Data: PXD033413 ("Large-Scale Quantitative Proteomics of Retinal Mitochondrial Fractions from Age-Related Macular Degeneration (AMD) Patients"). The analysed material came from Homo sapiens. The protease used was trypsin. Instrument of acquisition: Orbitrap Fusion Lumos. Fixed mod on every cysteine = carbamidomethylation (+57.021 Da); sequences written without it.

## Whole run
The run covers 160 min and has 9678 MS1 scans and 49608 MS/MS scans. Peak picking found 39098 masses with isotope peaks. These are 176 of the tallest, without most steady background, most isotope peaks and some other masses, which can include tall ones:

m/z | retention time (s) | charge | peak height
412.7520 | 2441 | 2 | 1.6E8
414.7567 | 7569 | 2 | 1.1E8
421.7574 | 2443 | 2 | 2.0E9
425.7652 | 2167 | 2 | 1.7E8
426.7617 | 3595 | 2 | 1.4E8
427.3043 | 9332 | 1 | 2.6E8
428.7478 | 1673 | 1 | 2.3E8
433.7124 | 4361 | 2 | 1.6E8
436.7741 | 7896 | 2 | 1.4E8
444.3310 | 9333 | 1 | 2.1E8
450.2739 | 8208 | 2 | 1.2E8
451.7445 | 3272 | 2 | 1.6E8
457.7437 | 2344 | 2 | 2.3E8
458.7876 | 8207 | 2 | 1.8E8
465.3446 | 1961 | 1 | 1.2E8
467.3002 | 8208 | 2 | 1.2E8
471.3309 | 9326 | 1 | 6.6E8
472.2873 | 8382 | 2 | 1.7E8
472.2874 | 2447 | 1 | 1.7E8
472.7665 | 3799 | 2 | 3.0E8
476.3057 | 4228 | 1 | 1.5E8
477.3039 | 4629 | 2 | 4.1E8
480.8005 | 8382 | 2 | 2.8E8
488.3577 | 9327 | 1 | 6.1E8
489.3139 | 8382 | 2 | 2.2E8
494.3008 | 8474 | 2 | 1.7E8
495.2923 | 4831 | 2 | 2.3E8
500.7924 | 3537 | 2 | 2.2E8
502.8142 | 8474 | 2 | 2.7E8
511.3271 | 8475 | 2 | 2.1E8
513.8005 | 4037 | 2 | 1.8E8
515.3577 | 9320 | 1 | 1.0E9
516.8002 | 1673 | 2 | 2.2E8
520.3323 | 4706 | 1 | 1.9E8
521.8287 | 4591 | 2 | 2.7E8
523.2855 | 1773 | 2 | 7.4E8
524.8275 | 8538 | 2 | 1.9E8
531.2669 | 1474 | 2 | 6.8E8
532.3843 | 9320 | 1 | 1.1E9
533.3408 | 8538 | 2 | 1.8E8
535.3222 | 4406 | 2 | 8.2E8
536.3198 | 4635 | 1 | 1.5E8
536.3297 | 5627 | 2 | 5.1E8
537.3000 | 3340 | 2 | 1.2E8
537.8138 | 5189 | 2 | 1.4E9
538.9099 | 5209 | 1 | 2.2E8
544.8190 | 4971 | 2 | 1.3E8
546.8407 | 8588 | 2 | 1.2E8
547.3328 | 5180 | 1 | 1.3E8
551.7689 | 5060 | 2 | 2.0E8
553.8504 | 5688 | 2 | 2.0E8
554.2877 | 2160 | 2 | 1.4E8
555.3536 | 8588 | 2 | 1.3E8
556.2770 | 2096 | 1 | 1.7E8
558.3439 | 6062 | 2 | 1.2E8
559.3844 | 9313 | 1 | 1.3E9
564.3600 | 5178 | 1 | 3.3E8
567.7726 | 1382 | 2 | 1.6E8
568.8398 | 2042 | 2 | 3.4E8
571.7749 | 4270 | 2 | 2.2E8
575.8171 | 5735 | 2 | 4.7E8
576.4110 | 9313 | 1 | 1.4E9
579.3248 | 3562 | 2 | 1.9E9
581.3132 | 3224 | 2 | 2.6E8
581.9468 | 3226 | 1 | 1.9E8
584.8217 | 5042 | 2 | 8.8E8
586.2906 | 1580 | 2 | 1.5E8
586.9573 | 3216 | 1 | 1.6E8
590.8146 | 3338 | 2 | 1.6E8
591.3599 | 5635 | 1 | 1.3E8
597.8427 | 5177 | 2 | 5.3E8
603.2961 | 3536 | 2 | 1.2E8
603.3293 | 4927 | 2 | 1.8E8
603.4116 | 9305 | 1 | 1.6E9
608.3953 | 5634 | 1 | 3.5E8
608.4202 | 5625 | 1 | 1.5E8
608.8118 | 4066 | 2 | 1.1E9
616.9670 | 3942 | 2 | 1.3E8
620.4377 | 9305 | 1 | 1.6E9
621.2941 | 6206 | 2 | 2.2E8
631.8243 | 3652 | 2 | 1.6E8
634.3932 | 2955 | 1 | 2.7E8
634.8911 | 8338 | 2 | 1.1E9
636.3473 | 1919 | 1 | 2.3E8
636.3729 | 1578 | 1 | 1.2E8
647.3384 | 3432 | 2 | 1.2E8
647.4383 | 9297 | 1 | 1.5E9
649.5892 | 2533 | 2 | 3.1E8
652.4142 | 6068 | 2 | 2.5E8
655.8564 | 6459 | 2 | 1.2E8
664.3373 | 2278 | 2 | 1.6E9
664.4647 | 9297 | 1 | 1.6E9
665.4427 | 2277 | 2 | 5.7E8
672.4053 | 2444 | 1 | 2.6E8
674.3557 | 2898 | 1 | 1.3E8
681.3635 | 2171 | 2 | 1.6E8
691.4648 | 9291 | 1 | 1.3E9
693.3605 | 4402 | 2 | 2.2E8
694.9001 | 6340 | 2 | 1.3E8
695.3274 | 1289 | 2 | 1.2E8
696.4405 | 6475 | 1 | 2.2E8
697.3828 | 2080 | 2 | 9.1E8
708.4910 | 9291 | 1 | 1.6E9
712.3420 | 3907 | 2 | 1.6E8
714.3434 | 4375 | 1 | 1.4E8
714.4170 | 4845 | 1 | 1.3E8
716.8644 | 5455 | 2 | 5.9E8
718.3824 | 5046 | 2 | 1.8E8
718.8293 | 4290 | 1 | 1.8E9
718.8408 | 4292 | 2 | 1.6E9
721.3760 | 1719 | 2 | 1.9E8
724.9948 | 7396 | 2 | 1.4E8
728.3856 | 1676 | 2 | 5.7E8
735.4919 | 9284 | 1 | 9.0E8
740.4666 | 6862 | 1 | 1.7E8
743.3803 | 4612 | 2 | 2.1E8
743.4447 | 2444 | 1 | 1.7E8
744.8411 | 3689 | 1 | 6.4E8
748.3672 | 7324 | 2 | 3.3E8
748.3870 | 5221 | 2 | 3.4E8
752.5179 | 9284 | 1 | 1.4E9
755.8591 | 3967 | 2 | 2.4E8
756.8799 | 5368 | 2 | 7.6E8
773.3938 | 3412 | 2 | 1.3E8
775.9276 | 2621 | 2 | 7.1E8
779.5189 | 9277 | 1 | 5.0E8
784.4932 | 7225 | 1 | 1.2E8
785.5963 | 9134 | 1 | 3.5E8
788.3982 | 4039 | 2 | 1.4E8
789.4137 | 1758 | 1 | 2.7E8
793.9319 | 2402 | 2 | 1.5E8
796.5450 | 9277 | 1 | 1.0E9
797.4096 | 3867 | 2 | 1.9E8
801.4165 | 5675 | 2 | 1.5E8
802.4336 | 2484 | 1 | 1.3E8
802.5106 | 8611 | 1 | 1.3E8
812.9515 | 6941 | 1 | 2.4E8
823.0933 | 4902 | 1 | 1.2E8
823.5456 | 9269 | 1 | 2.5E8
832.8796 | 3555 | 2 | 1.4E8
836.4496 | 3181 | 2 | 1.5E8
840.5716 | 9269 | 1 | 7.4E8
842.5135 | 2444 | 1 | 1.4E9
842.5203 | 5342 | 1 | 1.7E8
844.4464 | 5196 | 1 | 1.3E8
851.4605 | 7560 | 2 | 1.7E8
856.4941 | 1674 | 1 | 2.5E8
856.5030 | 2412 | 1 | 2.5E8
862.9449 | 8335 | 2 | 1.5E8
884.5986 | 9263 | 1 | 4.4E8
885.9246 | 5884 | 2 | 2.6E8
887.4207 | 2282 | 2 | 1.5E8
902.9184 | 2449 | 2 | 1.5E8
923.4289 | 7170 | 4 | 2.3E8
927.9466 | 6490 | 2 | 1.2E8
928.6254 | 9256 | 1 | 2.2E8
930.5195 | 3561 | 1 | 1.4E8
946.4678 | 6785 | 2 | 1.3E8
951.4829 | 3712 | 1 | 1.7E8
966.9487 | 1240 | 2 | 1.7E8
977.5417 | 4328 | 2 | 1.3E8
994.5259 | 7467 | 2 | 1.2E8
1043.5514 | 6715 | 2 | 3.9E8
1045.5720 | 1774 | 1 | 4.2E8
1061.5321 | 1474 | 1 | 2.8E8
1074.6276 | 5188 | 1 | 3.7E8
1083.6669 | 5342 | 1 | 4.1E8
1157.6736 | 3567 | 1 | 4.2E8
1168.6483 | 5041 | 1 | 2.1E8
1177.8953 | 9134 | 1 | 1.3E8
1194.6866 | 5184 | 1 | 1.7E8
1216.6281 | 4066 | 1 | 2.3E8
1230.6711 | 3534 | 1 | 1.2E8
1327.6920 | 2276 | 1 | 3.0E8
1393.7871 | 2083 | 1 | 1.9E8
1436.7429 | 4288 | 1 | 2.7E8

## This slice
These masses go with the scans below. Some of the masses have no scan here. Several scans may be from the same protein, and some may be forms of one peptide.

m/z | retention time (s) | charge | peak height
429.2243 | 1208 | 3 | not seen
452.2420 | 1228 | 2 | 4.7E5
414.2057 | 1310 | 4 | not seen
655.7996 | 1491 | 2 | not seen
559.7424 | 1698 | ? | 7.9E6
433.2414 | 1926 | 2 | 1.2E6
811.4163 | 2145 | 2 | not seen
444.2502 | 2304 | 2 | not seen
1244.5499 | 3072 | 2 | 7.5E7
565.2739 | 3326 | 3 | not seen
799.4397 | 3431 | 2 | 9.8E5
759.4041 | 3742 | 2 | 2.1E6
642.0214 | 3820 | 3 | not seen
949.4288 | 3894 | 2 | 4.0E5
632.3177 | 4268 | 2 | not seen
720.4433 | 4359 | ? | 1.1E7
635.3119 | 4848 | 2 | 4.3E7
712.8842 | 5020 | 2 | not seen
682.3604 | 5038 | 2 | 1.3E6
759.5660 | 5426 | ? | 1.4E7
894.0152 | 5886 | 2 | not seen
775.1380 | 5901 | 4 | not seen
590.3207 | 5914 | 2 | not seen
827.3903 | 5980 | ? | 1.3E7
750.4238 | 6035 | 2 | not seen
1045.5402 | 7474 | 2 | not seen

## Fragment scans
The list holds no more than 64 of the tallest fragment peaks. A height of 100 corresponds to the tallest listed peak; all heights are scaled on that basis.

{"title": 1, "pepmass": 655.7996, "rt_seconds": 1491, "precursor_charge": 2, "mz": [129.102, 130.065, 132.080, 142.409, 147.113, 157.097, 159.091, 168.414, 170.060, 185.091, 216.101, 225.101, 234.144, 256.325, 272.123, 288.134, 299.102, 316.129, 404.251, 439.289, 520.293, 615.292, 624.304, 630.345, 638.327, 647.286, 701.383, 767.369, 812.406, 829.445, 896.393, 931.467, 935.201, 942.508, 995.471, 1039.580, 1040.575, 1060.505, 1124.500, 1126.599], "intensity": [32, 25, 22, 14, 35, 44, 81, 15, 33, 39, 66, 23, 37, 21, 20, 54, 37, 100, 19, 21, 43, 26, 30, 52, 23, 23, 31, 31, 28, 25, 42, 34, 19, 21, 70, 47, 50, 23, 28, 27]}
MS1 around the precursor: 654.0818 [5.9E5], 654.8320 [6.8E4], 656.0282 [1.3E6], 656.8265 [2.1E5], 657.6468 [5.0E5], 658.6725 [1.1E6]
Putative peptide: WEVEEM[+15.9949]KESK - 99%
Source protein: Calnexin (CANX, P27824)
Identified fragments: {"y1-H2O": 129.10, "y1": 147.11, "W immonium": 159.09, "y2": 234.14, "a2": 288.13, "b2": 316.13, "y5": 638.33, "precursor-NH3++": 647.29, "y6": 767.37, "y7": 896.39, "y8-CH4SO": 931.47, "y8": 995.47, "y9": 1124.50}

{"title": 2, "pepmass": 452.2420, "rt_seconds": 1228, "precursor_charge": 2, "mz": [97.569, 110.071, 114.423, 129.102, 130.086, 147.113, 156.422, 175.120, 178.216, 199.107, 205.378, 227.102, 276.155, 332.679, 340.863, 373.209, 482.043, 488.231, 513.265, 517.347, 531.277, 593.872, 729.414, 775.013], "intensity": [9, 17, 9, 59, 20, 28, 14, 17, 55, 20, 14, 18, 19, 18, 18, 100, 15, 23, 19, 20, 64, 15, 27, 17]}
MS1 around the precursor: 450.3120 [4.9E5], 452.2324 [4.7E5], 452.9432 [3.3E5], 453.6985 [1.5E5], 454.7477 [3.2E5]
Putative peptide: SSLKDPEK - 99%
Source protein: D-beta-hydroxybutyrate dehydrogenase, mitochondrial (BDH1, Q02338)
Identified fragments: {"y1-H2O": 129.10, "y1-NH3": 130.09, "y1": 147.11, "internal PE-CO": 199.11, "internal PE": 227.10, "y2": 276.16, "y3": 373.21, "y4": 488.23, "b5-H2O": 513.27, "b5": 531.28, "y6": 729.41}

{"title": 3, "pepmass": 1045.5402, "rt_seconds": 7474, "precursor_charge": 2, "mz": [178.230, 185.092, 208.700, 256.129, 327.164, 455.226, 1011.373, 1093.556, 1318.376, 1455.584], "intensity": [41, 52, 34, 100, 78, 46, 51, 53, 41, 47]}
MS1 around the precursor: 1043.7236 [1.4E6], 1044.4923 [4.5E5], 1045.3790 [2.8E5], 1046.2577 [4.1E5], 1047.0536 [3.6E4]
Putative peptide: [+42.0106]-AAAAQLSLTQLSSGNPVYEK - 90%
Source protein: Epidermal growth factor receptor substrate 15 (EPS15, P42566)
Identified fragments: {"b2": 185.09, "b3": 256.13, "b4": 327.16, "b5": 455.23, "y10": 1093.56}

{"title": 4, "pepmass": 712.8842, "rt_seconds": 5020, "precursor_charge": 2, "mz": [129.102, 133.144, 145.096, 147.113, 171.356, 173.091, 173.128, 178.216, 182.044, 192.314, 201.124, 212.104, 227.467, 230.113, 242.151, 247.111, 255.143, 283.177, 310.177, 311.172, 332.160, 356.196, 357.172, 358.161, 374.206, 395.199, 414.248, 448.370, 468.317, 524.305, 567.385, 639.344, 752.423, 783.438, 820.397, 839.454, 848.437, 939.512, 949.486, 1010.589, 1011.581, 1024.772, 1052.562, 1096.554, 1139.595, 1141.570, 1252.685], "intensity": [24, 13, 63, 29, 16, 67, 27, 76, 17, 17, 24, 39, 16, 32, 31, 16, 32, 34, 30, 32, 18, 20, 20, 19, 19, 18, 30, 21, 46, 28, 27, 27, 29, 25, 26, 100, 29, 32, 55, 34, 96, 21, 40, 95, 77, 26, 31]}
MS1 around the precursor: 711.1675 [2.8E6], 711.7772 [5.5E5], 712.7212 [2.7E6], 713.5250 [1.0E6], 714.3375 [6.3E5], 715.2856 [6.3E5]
Putative peptide: TALSNVSLDTIYK - 99%
Source protein: Coiled-coil domain-containing protein 90B, mitochondrial (CCDC90B, Q9GZT6)
Identified fragments: {"y1-H2O": 129.10, "a2": 145.10, "y1": 147.11, "b2": 173.09, "y2": 310.18, "y4": 524.31, "y5": 639.34, "y6": 752.42, "y7": 839.45, "y9": 1052.56, "y10": 1139.60, "y11": 1252.69}

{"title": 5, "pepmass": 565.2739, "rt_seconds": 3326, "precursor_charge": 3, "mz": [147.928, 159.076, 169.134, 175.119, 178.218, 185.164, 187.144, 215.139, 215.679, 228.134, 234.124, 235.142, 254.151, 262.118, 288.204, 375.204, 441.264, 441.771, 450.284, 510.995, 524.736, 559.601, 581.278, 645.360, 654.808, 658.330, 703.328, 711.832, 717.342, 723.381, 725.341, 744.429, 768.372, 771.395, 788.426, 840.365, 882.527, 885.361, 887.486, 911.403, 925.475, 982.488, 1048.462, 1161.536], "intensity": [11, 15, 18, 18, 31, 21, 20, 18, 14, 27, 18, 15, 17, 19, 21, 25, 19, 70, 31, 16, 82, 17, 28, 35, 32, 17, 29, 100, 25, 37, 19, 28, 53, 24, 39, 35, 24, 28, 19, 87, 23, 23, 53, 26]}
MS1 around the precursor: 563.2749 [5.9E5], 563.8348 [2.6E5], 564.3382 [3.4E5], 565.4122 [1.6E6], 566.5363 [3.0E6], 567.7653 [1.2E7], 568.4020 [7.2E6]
Putative peptide: GTINFLHADCDKFR - 99%
Source protein: Endoplasmic reticulum resident protein 44 (ERP44, Q9BS26)
Identified fragments: {"b2": 159.08, "y1": 175.12, "internal TI-CO": 187.14, "internal TI": 215.14, "internal IN": 228.13, "internal NF-CO": 234.12, "b3-H2O": 254.15, "internal NF": 262.12, "internal INF": 375.20, "y3": 450.28, "y8++": 524.74, "precursor-NH3+++": 559.60, "y9++": 581.28, "y10++": 654.81, "y11-NH3++": 703.33, "y11++": 711.83, "y5": 725.34, "y12++": 768.37, "y6": 840.37, "y7": 911.40, "y8": 1048.46, "y9": 1161.54}

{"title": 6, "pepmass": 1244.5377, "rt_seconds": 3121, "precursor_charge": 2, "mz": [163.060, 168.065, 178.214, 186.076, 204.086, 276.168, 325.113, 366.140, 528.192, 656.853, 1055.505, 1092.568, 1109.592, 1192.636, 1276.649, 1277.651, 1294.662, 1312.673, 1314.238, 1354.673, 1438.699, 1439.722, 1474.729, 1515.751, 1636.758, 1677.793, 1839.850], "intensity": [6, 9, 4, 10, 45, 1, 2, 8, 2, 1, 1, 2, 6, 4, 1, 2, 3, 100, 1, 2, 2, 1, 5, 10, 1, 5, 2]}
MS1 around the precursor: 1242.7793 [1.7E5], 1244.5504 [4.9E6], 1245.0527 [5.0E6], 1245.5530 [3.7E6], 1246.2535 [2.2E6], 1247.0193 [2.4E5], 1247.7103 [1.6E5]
Putative peptide: none found

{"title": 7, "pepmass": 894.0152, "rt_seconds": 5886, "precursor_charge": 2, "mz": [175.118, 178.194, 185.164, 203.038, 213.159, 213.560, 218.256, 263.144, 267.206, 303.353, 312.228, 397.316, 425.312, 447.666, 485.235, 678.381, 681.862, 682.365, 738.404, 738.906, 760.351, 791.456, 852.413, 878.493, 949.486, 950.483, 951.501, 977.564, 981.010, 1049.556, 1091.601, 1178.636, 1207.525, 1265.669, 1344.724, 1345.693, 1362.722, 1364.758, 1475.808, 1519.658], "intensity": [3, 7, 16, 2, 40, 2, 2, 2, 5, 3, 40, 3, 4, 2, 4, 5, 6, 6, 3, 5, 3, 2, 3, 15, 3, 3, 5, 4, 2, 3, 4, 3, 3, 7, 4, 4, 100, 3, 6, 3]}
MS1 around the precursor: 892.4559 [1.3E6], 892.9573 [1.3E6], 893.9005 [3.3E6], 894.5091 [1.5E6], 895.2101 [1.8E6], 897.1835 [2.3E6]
Putative peptide: VLVIPSSNVSITTSTIR - 99%
Source protein: Protein FAM8A1 (FAM8A1, Q9UBU6)
Identified fragments: {"y1": 175.12, "a2": 185.16, "b2": 213.16, "b3": 312.23, "a4": 397.32, "b4": 425.31, "internal PSSNV": 485.24, "y6": 678.38, "y13++": 681.86, "y13++ M+1": 682.37, "y14++": 738.40, "y14++ M+1": 738.91, "y7": 791.46, "y8": 878.49, "y9": 977.56, "y10": 1091.60, "y11": 1178.64, "y12": 1265.67, "y13-H2O": 1344.72, "y13-NH3": 1345.69, "y13": 1362.72, "y14": 1475.81}

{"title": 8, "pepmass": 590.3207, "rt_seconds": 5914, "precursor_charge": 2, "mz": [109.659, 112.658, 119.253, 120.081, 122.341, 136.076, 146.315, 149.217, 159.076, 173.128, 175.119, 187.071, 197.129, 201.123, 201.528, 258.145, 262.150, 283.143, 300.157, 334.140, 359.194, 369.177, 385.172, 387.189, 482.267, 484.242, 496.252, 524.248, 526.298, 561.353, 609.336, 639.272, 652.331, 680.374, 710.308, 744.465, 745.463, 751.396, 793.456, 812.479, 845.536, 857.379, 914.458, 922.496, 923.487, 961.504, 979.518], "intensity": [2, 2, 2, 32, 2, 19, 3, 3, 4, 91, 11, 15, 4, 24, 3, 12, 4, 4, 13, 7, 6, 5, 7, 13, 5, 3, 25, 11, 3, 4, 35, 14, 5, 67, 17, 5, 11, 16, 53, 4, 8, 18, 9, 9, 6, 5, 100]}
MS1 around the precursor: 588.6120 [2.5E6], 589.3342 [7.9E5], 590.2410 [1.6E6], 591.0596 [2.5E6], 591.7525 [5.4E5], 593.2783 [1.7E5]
Putative peptide: SLGELALSFSR - 99%
Source protein: Trimeric intracellular cation channel type A (TMEM38A, Q9H6F2)
Identified fragments: {"F immonium": 120.08, "internal GE-CO": 159.08, "a2": 173.13, "y1": 175.12, "internal GE": 187.07, "b2": 201.12, "b3": 258.15, "y2": 262.15, "internal LGE": 300.16, "a4": 359.19, "b4-H2O": 369.18, "b4": 387.19, "y4": 496.25, "y5": 609.34, "y6": 680.37, "y7": 793.46, "y8": 922.50, "y9-H2O": 961.50, "y9": 979.52}

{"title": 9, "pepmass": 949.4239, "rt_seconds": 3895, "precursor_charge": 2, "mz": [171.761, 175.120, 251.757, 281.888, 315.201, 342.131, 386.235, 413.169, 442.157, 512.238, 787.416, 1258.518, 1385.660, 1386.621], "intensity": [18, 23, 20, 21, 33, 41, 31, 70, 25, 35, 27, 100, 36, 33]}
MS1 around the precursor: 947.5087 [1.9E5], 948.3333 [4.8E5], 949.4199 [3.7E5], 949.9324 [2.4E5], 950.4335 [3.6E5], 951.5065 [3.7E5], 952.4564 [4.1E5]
Putative peptide: DPEAVKPDDWDEDAPAK - 90%
Source protein: Calnexin (CANX, P27824)
Identified fragments: {"y3": 315.20, "b3": 342.13, "y4": 386.24, "b4": 413.17, "b5": 512.24, "y11": 1258.52, "y12": 1386.62}

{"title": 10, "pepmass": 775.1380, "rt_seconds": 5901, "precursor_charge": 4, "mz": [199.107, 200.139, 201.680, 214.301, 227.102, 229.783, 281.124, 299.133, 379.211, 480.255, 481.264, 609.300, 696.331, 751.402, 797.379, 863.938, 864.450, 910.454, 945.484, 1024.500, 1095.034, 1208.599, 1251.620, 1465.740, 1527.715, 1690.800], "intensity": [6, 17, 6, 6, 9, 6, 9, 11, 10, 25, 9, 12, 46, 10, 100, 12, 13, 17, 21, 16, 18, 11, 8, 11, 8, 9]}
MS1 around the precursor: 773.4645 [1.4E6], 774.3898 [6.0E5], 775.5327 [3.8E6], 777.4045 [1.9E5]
Putative peptide: AKPEPDILEEEKIYAYPSNITSETGFR - 90%
Source protein: Transmembrane protein 192 (TMEM192, Q8IY95)
Identified fragments: {"internal PE-CO": 199.11, "b2": 200.14, "internal PE": 227.10, "internal PSN-H2O": 281.12, "internal PSN": 299.13, "y3": 379.21, "y4": 480.26, "y5": 609.30, "y6": 696.33, "b7": 751.40, "y7": 797.38, "b15++": 863.94, "y8": 910.45, "b16++": 945.48, "y9": 1024.50, "y11": 1208.60, "b11": 1251.62}

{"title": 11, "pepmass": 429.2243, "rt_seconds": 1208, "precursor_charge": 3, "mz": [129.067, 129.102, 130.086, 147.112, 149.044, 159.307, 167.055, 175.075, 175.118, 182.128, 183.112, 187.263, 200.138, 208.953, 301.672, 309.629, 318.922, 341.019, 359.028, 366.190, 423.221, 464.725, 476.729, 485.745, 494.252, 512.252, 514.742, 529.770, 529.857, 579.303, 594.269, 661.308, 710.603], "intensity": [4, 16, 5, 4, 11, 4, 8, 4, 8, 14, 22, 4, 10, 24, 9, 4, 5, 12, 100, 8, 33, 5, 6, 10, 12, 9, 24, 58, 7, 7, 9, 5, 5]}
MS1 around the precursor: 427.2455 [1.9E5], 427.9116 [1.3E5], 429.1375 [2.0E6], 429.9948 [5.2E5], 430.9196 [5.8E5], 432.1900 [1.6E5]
Putative peptide: QVAQQEAERAR - 99%
Source protein: Prohibitin 1 (PHB1, P35232)
Identified fragments: {"y1": 175.12, "a2": 200.14, "y5++": 301.67, "y6++": 366.19, "precursor-H2O+++": 423.22, "y8++": 494.25, "y9++": 529.77, "y10++": 579.30}

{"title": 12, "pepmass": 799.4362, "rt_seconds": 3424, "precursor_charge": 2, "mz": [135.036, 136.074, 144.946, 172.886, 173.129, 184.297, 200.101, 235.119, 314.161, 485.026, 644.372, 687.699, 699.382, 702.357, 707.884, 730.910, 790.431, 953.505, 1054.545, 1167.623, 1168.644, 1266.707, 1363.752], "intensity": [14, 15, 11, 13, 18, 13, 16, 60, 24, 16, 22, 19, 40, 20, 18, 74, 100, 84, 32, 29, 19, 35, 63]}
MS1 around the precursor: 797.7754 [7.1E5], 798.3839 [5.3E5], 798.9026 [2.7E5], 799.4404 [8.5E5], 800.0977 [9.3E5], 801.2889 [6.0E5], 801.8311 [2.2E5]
Putative peptide: HPPVLTPPDQEVIR - 99%
Source protein: Isoform Beta-II of Protein kinase C beta type (PRKCB, P05771-2)
Identified fragments: {"b2": 235.12, "b3-H2O": 314.16, "y5": 644.37, "y13++": 730.91, "precursor-H2O++": 790.43, "y8": 953.51, "y9": 1054.55, "y10": 1167.62, "y11": 1266.71, "y12": 1363.75}

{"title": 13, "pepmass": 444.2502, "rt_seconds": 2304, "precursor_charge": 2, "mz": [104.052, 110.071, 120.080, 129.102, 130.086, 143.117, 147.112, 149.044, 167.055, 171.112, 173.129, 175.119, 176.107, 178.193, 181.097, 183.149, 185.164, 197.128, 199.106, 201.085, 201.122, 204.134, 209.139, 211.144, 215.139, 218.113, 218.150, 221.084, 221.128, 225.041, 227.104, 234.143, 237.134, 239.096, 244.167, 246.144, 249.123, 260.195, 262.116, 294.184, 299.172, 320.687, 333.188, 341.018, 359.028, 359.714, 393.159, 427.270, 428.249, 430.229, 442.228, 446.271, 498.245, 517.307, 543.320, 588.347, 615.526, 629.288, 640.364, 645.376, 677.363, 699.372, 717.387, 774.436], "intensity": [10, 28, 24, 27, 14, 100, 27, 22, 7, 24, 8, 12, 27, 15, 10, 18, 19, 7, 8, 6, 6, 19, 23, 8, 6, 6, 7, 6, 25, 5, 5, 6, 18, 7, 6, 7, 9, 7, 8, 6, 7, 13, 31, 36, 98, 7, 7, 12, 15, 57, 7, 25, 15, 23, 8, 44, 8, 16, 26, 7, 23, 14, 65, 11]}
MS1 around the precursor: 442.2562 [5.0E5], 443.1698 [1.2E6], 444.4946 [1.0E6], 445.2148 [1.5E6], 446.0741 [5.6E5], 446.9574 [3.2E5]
Putative peptide: GIEAALGTR - 99%
Source protein: AarF domain-containing protein kinase 1 (ADCK1, Q86TW2)
Identified fragments: {"a2": 143.12, "b2": 171.11, "y1": 175.12, "y3": 333.19, "b5": 442.23, "y4": 446.27, "y5": 517.31, "y6": 588.35, "y7-H2O": 699.37, "y7": 717.39}

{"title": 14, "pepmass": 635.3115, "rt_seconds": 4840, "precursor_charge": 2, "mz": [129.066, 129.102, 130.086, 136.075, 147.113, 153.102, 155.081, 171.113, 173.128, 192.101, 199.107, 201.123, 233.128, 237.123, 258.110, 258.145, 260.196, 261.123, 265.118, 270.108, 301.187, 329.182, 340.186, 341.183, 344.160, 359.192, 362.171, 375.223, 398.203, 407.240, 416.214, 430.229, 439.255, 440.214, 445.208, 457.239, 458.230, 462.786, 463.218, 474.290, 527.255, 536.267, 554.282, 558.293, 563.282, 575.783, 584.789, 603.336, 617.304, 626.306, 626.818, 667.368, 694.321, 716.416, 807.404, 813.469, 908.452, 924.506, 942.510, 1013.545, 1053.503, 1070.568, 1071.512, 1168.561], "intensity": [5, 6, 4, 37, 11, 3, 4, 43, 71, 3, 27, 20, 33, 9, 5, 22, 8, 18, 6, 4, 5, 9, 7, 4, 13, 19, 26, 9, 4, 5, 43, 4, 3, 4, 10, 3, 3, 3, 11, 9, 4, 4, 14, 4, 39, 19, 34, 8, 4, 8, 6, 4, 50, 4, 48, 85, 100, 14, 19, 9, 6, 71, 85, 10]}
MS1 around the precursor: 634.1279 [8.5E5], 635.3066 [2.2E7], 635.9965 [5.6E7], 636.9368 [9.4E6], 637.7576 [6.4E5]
Putative peptide: TPYTIMFGPDK - 99%
Source protein: Calnexin (CANX, P27824)
Identified fragments: {"y1-H2O": 129.10, "y1-NH3": 130.09, "Y immonium": 136.08, "y1": 147.11, "internal GP": 155.08, "a2": 171.11, "b2": 199.11, "internal PY-CO": 233.13, "internal YT-CO": 237.12, "internal PY": 261.12, "internal YT": 265.12, "internal GPD": 270.11, "y3-H2O": 341.18, "b3-H2O": 344.16, "y3": 359.19, "b3": 362.17, "y4-H2O": 398.20, "y4": 416.21, "b4-H2O": 445.21, "b4": 463.22, "y9-H2O++": 527.26, "y9++": 536.27, "b5-H2O": 558.29, "y5": 563.28, "y10-H2O++": 575.78, "y10++": 584.79, "precursor-H2O++": 626.31, "y6": 694.32, "y7": 807.40, "y8": 908.45, "y9-H2O": 1053.50, "y9": 1071.51, "y10": 1168.56}
Another precursor seems to contribute: SLGAEPLEVDLK [z=2] - b2 201.12, b3 258.15, y2 260.20, b4 329.18, y3 375.22, y4 474.29, y5 603.34, y6 716.42, y7 813.47, y8 942.51, y9 1013.55, y10 1070.57

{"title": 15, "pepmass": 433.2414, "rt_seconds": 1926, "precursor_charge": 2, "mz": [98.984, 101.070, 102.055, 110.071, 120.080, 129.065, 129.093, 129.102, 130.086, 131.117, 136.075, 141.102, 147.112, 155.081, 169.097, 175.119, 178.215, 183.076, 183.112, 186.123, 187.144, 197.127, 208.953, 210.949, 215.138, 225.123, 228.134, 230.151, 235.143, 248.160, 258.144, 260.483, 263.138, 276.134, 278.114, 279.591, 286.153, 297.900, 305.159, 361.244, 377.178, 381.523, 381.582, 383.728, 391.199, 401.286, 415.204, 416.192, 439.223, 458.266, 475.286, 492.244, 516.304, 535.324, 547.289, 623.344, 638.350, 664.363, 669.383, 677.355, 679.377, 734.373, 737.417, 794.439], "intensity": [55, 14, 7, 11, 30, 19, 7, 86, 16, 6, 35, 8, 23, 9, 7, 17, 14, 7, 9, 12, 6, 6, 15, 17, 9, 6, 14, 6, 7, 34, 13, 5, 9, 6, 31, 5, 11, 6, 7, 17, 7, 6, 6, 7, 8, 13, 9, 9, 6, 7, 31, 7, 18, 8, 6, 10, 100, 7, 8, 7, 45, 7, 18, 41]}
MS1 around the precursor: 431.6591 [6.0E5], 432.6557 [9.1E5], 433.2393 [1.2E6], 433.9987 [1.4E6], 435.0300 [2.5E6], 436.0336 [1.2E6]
Putative peptide: AGVYNLTK - 99%
Source protein: Peroxisomal trans-2-enoyl-CoA reductase (PECR, Q9BY49)
Identified fragments: {"a2": 101.07, "b2": 129.07, "y1-H2O": 129.10, "y1-NH3": 130.09, "Y immonium": 136.08, "y1": 147.11, "b3": 228.13, "y2-H2O": 230.15, "y2": 248.16, "y3": 361.24, "b4": 391.20, "y4": 475.29, "internal YNLT": 492.24, "y5": 638.35, "y6": 737.42, "y7": 794.44}

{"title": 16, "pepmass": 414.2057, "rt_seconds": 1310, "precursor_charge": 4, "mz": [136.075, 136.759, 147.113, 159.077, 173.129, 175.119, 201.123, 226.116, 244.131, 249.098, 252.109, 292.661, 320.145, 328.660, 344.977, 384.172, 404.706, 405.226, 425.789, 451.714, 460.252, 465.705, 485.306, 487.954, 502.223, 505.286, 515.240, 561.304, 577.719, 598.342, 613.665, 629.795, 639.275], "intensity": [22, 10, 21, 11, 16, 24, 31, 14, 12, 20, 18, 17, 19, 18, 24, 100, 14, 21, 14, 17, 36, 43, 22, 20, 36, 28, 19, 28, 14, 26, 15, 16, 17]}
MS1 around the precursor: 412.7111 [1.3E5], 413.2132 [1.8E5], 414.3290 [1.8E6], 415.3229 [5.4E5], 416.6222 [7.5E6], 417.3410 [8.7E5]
Putative peptide: RQGCHQYVIHNNK - 99%
Source protein: Insulin receptor (INSR, P06213)
Identified fragments: {"Y immonium": 136.08, "y1": 147.11, "y2-NH3": 244.13, "b5++": 320.15, "b6++": 384.17, "b7++": 465.71, "b4": 502.22, "b8++": 515.24, "b5": 639.28}

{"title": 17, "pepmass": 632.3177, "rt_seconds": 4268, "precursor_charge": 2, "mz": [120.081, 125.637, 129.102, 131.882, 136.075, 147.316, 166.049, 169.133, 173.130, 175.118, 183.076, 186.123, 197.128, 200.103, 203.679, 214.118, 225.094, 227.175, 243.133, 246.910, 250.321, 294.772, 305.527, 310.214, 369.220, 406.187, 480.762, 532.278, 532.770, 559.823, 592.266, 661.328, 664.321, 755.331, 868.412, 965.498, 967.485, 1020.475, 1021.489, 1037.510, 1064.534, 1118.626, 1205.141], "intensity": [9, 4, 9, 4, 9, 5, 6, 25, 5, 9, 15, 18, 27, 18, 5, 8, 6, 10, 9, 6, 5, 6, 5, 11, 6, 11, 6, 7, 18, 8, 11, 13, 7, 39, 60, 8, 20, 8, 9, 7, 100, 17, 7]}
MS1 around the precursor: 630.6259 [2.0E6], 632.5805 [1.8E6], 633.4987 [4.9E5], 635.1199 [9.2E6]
Putative peptide: AQPVLYWCAR - 99%
Source protein: Inositol 1,4,5-trisphosphate-gated calcium channel ITPR1 (ITPR1, Q14643)
Identified fragments: {"Y immonium": 136.08, "internal PV-CO": 169.13, "y1": 175.12, "b2-NH3": 183.08, "internal PV": 197.13, "b2": 200.10, "internal PVL": 310.21, "y3": 406.19, "y8++": 532.77, "y4": 592.27, "y5": 755.33, "y6": 868.41, "y7": 967.49, "y8": 1064.53}

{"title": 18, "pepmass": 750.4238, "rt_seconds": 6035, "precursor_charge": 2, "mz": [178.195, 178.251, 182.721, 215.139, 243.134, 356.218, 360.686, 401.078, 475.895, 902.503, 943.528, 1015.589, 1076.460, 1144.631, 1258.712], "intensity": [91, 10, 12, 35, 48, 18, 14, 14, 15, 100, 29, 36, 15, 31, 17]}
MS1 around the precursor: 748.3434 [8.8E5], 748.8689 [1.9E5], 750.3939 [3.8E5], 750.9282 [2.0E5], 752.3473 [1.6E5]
Putative peptide: ELLELGSNVVIASR - 90%
Source protein: Peroxisomal trans-2-enoyl-CoA reductase (PECR, Q9BY49)
Identified fragments: {"a2": 215.14, "b2": 243.13, "b3": 356.22, "y9": 902.50, "y10": 1015.59, "y11": 1144.63}

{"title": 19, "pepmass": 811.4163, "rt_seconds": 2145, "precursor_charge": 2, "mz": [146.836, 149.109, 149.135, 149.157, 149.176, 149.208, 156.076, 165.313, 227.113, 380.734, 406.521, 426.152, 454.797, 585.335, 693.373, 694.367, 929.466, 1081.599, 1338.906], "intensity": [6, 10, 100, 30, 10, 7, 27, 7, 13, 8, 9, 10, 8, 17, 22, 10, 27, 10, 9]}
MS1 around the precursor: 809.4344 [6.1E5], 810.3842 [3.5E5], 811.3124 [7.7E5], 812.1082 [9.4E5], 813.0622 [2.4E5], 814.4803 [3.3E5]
Putative peptide: CGAHYKLVPQQLAH - 90%
Source protein: Cytochrome c oxidase subunit 5B, mitochondrial (COX5B, P10606)
Identified fragments: {"y1": 156.08, "y2": 227.11, "b4": 426.15, "y6": 693.37, "y12-NH3++": 694.37, "b8": 929.47}

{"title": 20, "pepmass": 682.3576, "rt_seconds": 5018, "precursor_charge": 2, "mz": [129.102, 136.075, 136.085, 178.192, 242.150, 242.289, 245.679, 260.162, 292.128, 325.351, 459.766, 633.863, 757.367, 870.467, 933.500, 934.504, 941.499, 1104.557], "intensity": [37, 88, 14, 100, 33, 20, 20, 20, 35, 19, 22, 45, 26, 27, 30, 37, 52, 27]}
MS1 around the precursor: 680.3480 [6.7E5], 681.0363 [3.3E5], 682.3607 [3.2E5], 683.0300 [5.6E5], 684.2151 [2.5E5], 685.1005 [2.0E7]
Putative peptide: KLEAAEDIAYQL - 90%
Source protein: Prohibitin 1 (PHB1, P35232)
Identified fragments: {"Y immonium": 136.08, "y2-H2O": 242.15, "y2": 260.16, "b7": 757.37, "b8": 870.47, "b9": 941.50, "b10": 1104.56}

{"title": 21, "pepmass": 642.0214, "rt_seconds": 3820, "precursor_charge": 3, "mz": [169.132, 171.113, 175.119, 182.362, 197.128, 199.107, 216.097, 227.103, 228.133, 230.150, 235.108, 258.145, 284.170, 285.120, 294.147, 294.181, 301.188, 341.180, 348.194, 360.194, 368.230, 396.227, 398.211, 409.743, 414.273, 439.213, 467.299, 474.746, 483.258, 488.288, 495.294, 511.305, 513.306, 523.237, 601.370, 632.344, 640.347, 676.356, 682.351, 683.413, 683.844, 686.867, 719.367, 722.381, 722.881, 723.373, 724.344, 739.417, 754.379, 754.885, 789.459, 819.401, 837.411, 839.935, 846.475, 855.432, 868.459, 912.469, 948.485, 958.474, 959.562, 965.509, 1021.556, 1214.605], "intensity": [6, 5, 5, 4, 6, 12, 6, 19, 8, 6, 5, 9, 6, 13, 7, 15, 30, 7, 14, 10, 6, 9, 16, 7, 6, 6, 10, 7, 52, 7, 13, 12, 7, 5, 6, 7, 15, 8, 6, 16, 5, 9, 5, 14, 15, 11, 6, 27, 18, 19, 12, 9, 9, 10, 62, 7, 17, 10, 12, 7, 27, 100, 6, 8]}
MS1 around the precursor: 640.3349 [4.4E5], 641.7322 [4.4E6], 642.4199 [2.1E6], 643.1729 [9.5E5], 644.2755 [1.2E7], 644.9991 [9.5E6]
Putative peptide: GISTKPVYIPEVELNHK - 99%
Source protein: E3 ubiquitin/ISG15 ligase TRIM25 (TRIM25, Q14258)
Identified fragments: {"internal PV-CO": 169.13, "b2": 171.11, "internal PV": 197.13, "internal PE-CO": 199.11, "internal PE": 227.10, "internal LN": 228.13, "a3": 230.15, "b3": 258.15, "y2": 284.17, "b4-H2O": 341.18, "internal PVY": 360.19, "y3": 398.21, "y8-NH3++": 474.75, "y8++": 483.26, "internal KPVY": 488.29, "y4": 511.31, "y5": 640.35, "b7": 683.41, "y6-NH3": 722.38, "y6": 739.42, "b8": 846.48, "y7": 868.46, "y8-NH3": 948.49, "b9": 959.56, "y8": 965.51}

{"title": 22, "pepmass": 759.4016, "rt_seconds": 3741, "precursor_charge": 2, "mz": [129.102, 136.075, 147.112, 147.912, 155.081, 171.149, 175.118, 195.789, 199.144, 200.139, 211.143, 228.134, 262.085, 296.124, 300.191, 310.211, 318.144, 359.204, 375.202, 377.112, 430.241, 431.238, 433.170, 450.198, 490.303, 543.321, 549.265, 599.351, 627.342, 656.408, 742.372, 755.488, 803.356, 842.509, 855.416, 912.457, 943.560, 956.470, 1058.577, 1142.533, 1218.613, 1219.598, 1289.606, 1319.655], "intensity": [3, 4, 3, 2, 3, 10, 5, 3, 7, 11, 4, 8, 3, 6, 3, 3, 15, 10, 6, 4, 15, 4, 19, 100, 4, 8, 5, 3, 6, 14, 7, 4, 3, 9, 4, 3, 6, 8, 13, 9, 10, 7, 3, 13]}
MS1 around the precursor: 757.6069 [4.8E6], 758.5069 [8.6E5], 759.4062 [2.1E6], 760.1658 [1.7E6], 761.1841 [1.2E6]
Putative peptide: VVTCDTSVLIAPSR - 99%
Source protein: Protein FAM8A1 (FAM8A1, Q9UBU6)
Identified fragments: {"a2": 171.15, "y1": 175.12, "b2": 199.14, "b3": 300.19, "y3": 359.20, "internal TCD": 377.11, "y4": 430.24, "y5": 543.32, "y6": 656.41, "y8": 842.51, "y9": 943.56, "y10": 1058.58, "y11": 1218.61, "y12": 1319.66}
Another precursor seems to contribute: NLFWTSYDTNKK [z=2] - y1 147.11, b2 228.13, b3 375.20, y7 855.42, y8 956.47, y10 1289.61

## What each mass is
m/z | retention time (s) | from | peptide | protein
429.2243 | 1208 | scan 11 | QVAQQEAERAR | PHB1
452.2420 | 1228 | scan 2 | SSLKDPEK | BDH1
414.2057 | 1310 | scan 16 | RQGCHQYVIHNNK | INSR
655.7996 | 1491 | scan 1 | WEVEEM[+15.9949]KESK | CANX
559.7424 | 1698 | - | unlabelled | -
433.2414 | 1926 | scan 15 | AGVYNLTK | PECR
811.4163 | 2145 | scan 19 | CGAHYKLVPQQLAH | COX5B
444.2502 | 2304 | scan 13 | GIEAALGTR | ADCK1
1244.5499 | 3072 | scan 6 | unlabelled | -
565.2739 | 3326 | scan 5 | GTINFLHADCDKFR | ERP44
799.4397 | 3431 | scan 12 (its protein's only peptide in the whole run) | HPPVLTPPDQEVIR | PRKCB (rests on one peptide)
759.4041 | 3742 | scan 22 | VVTCDTSVLIAPSR | FAM8A1
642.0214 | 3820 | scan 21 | GISTKPVYIPEVELNHK | TRIM25
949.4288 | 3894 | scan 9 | DPEAVKPDDWDEDAPAK | CANX
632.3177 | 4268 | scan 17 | AQPVLYWCAR | ITPR1
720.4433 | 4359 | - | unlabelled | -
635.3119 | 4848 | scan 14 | TPYTIMFGPDK | CANX
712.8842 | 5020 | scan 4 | TALSNVSLDTIYK | CCDC90B
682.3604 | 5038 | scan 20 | KLEAAEDIAYQL | PHB1
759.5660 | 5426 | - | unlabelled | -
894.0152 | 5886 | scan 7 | VLVIPSSNVSITTSTIR | FAM8A1
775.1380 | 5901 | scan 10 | AKPEPDILEEEKIYAYPSNITSETGFR | TMEM192
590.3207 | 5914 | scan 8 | SLGELALSFSR | TMEM38A
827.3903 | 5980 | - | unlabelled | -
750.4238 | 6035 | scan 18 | ELLELGSNVVIASR | PECR
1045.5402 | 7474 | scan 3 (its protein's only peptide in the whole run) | [+42.0106]-AAAAQLSLTQLSSGNPVYEK | EPS15 (rests on one peptide)

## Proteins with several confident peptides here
- Scans 1, 9 and 14: 3 peptides of Calnexin (CANX, P27824). These scans cover residues 104-113, 183-193 and 295-311 of its 592 residues.
- Scans 7 and 22: 2 peptides of Protein FAM8A1 (FAM8A1, Q9UBU6). These scans cover residues 340-370 of its 413 residues.
- Scans 11 and 20: 2 peptides of Prohibitin 1 (PHB1, P35232). These scans cover residues 187-197 and 240-251 of its 272 residues.
- Scans 15 and 18: 2 peptides of Peroxisomal trans-2-enoyl-CoA reductase (PECR, Q9BY49). These scans cover residues 37-50 and 176-183 of its 303 residues.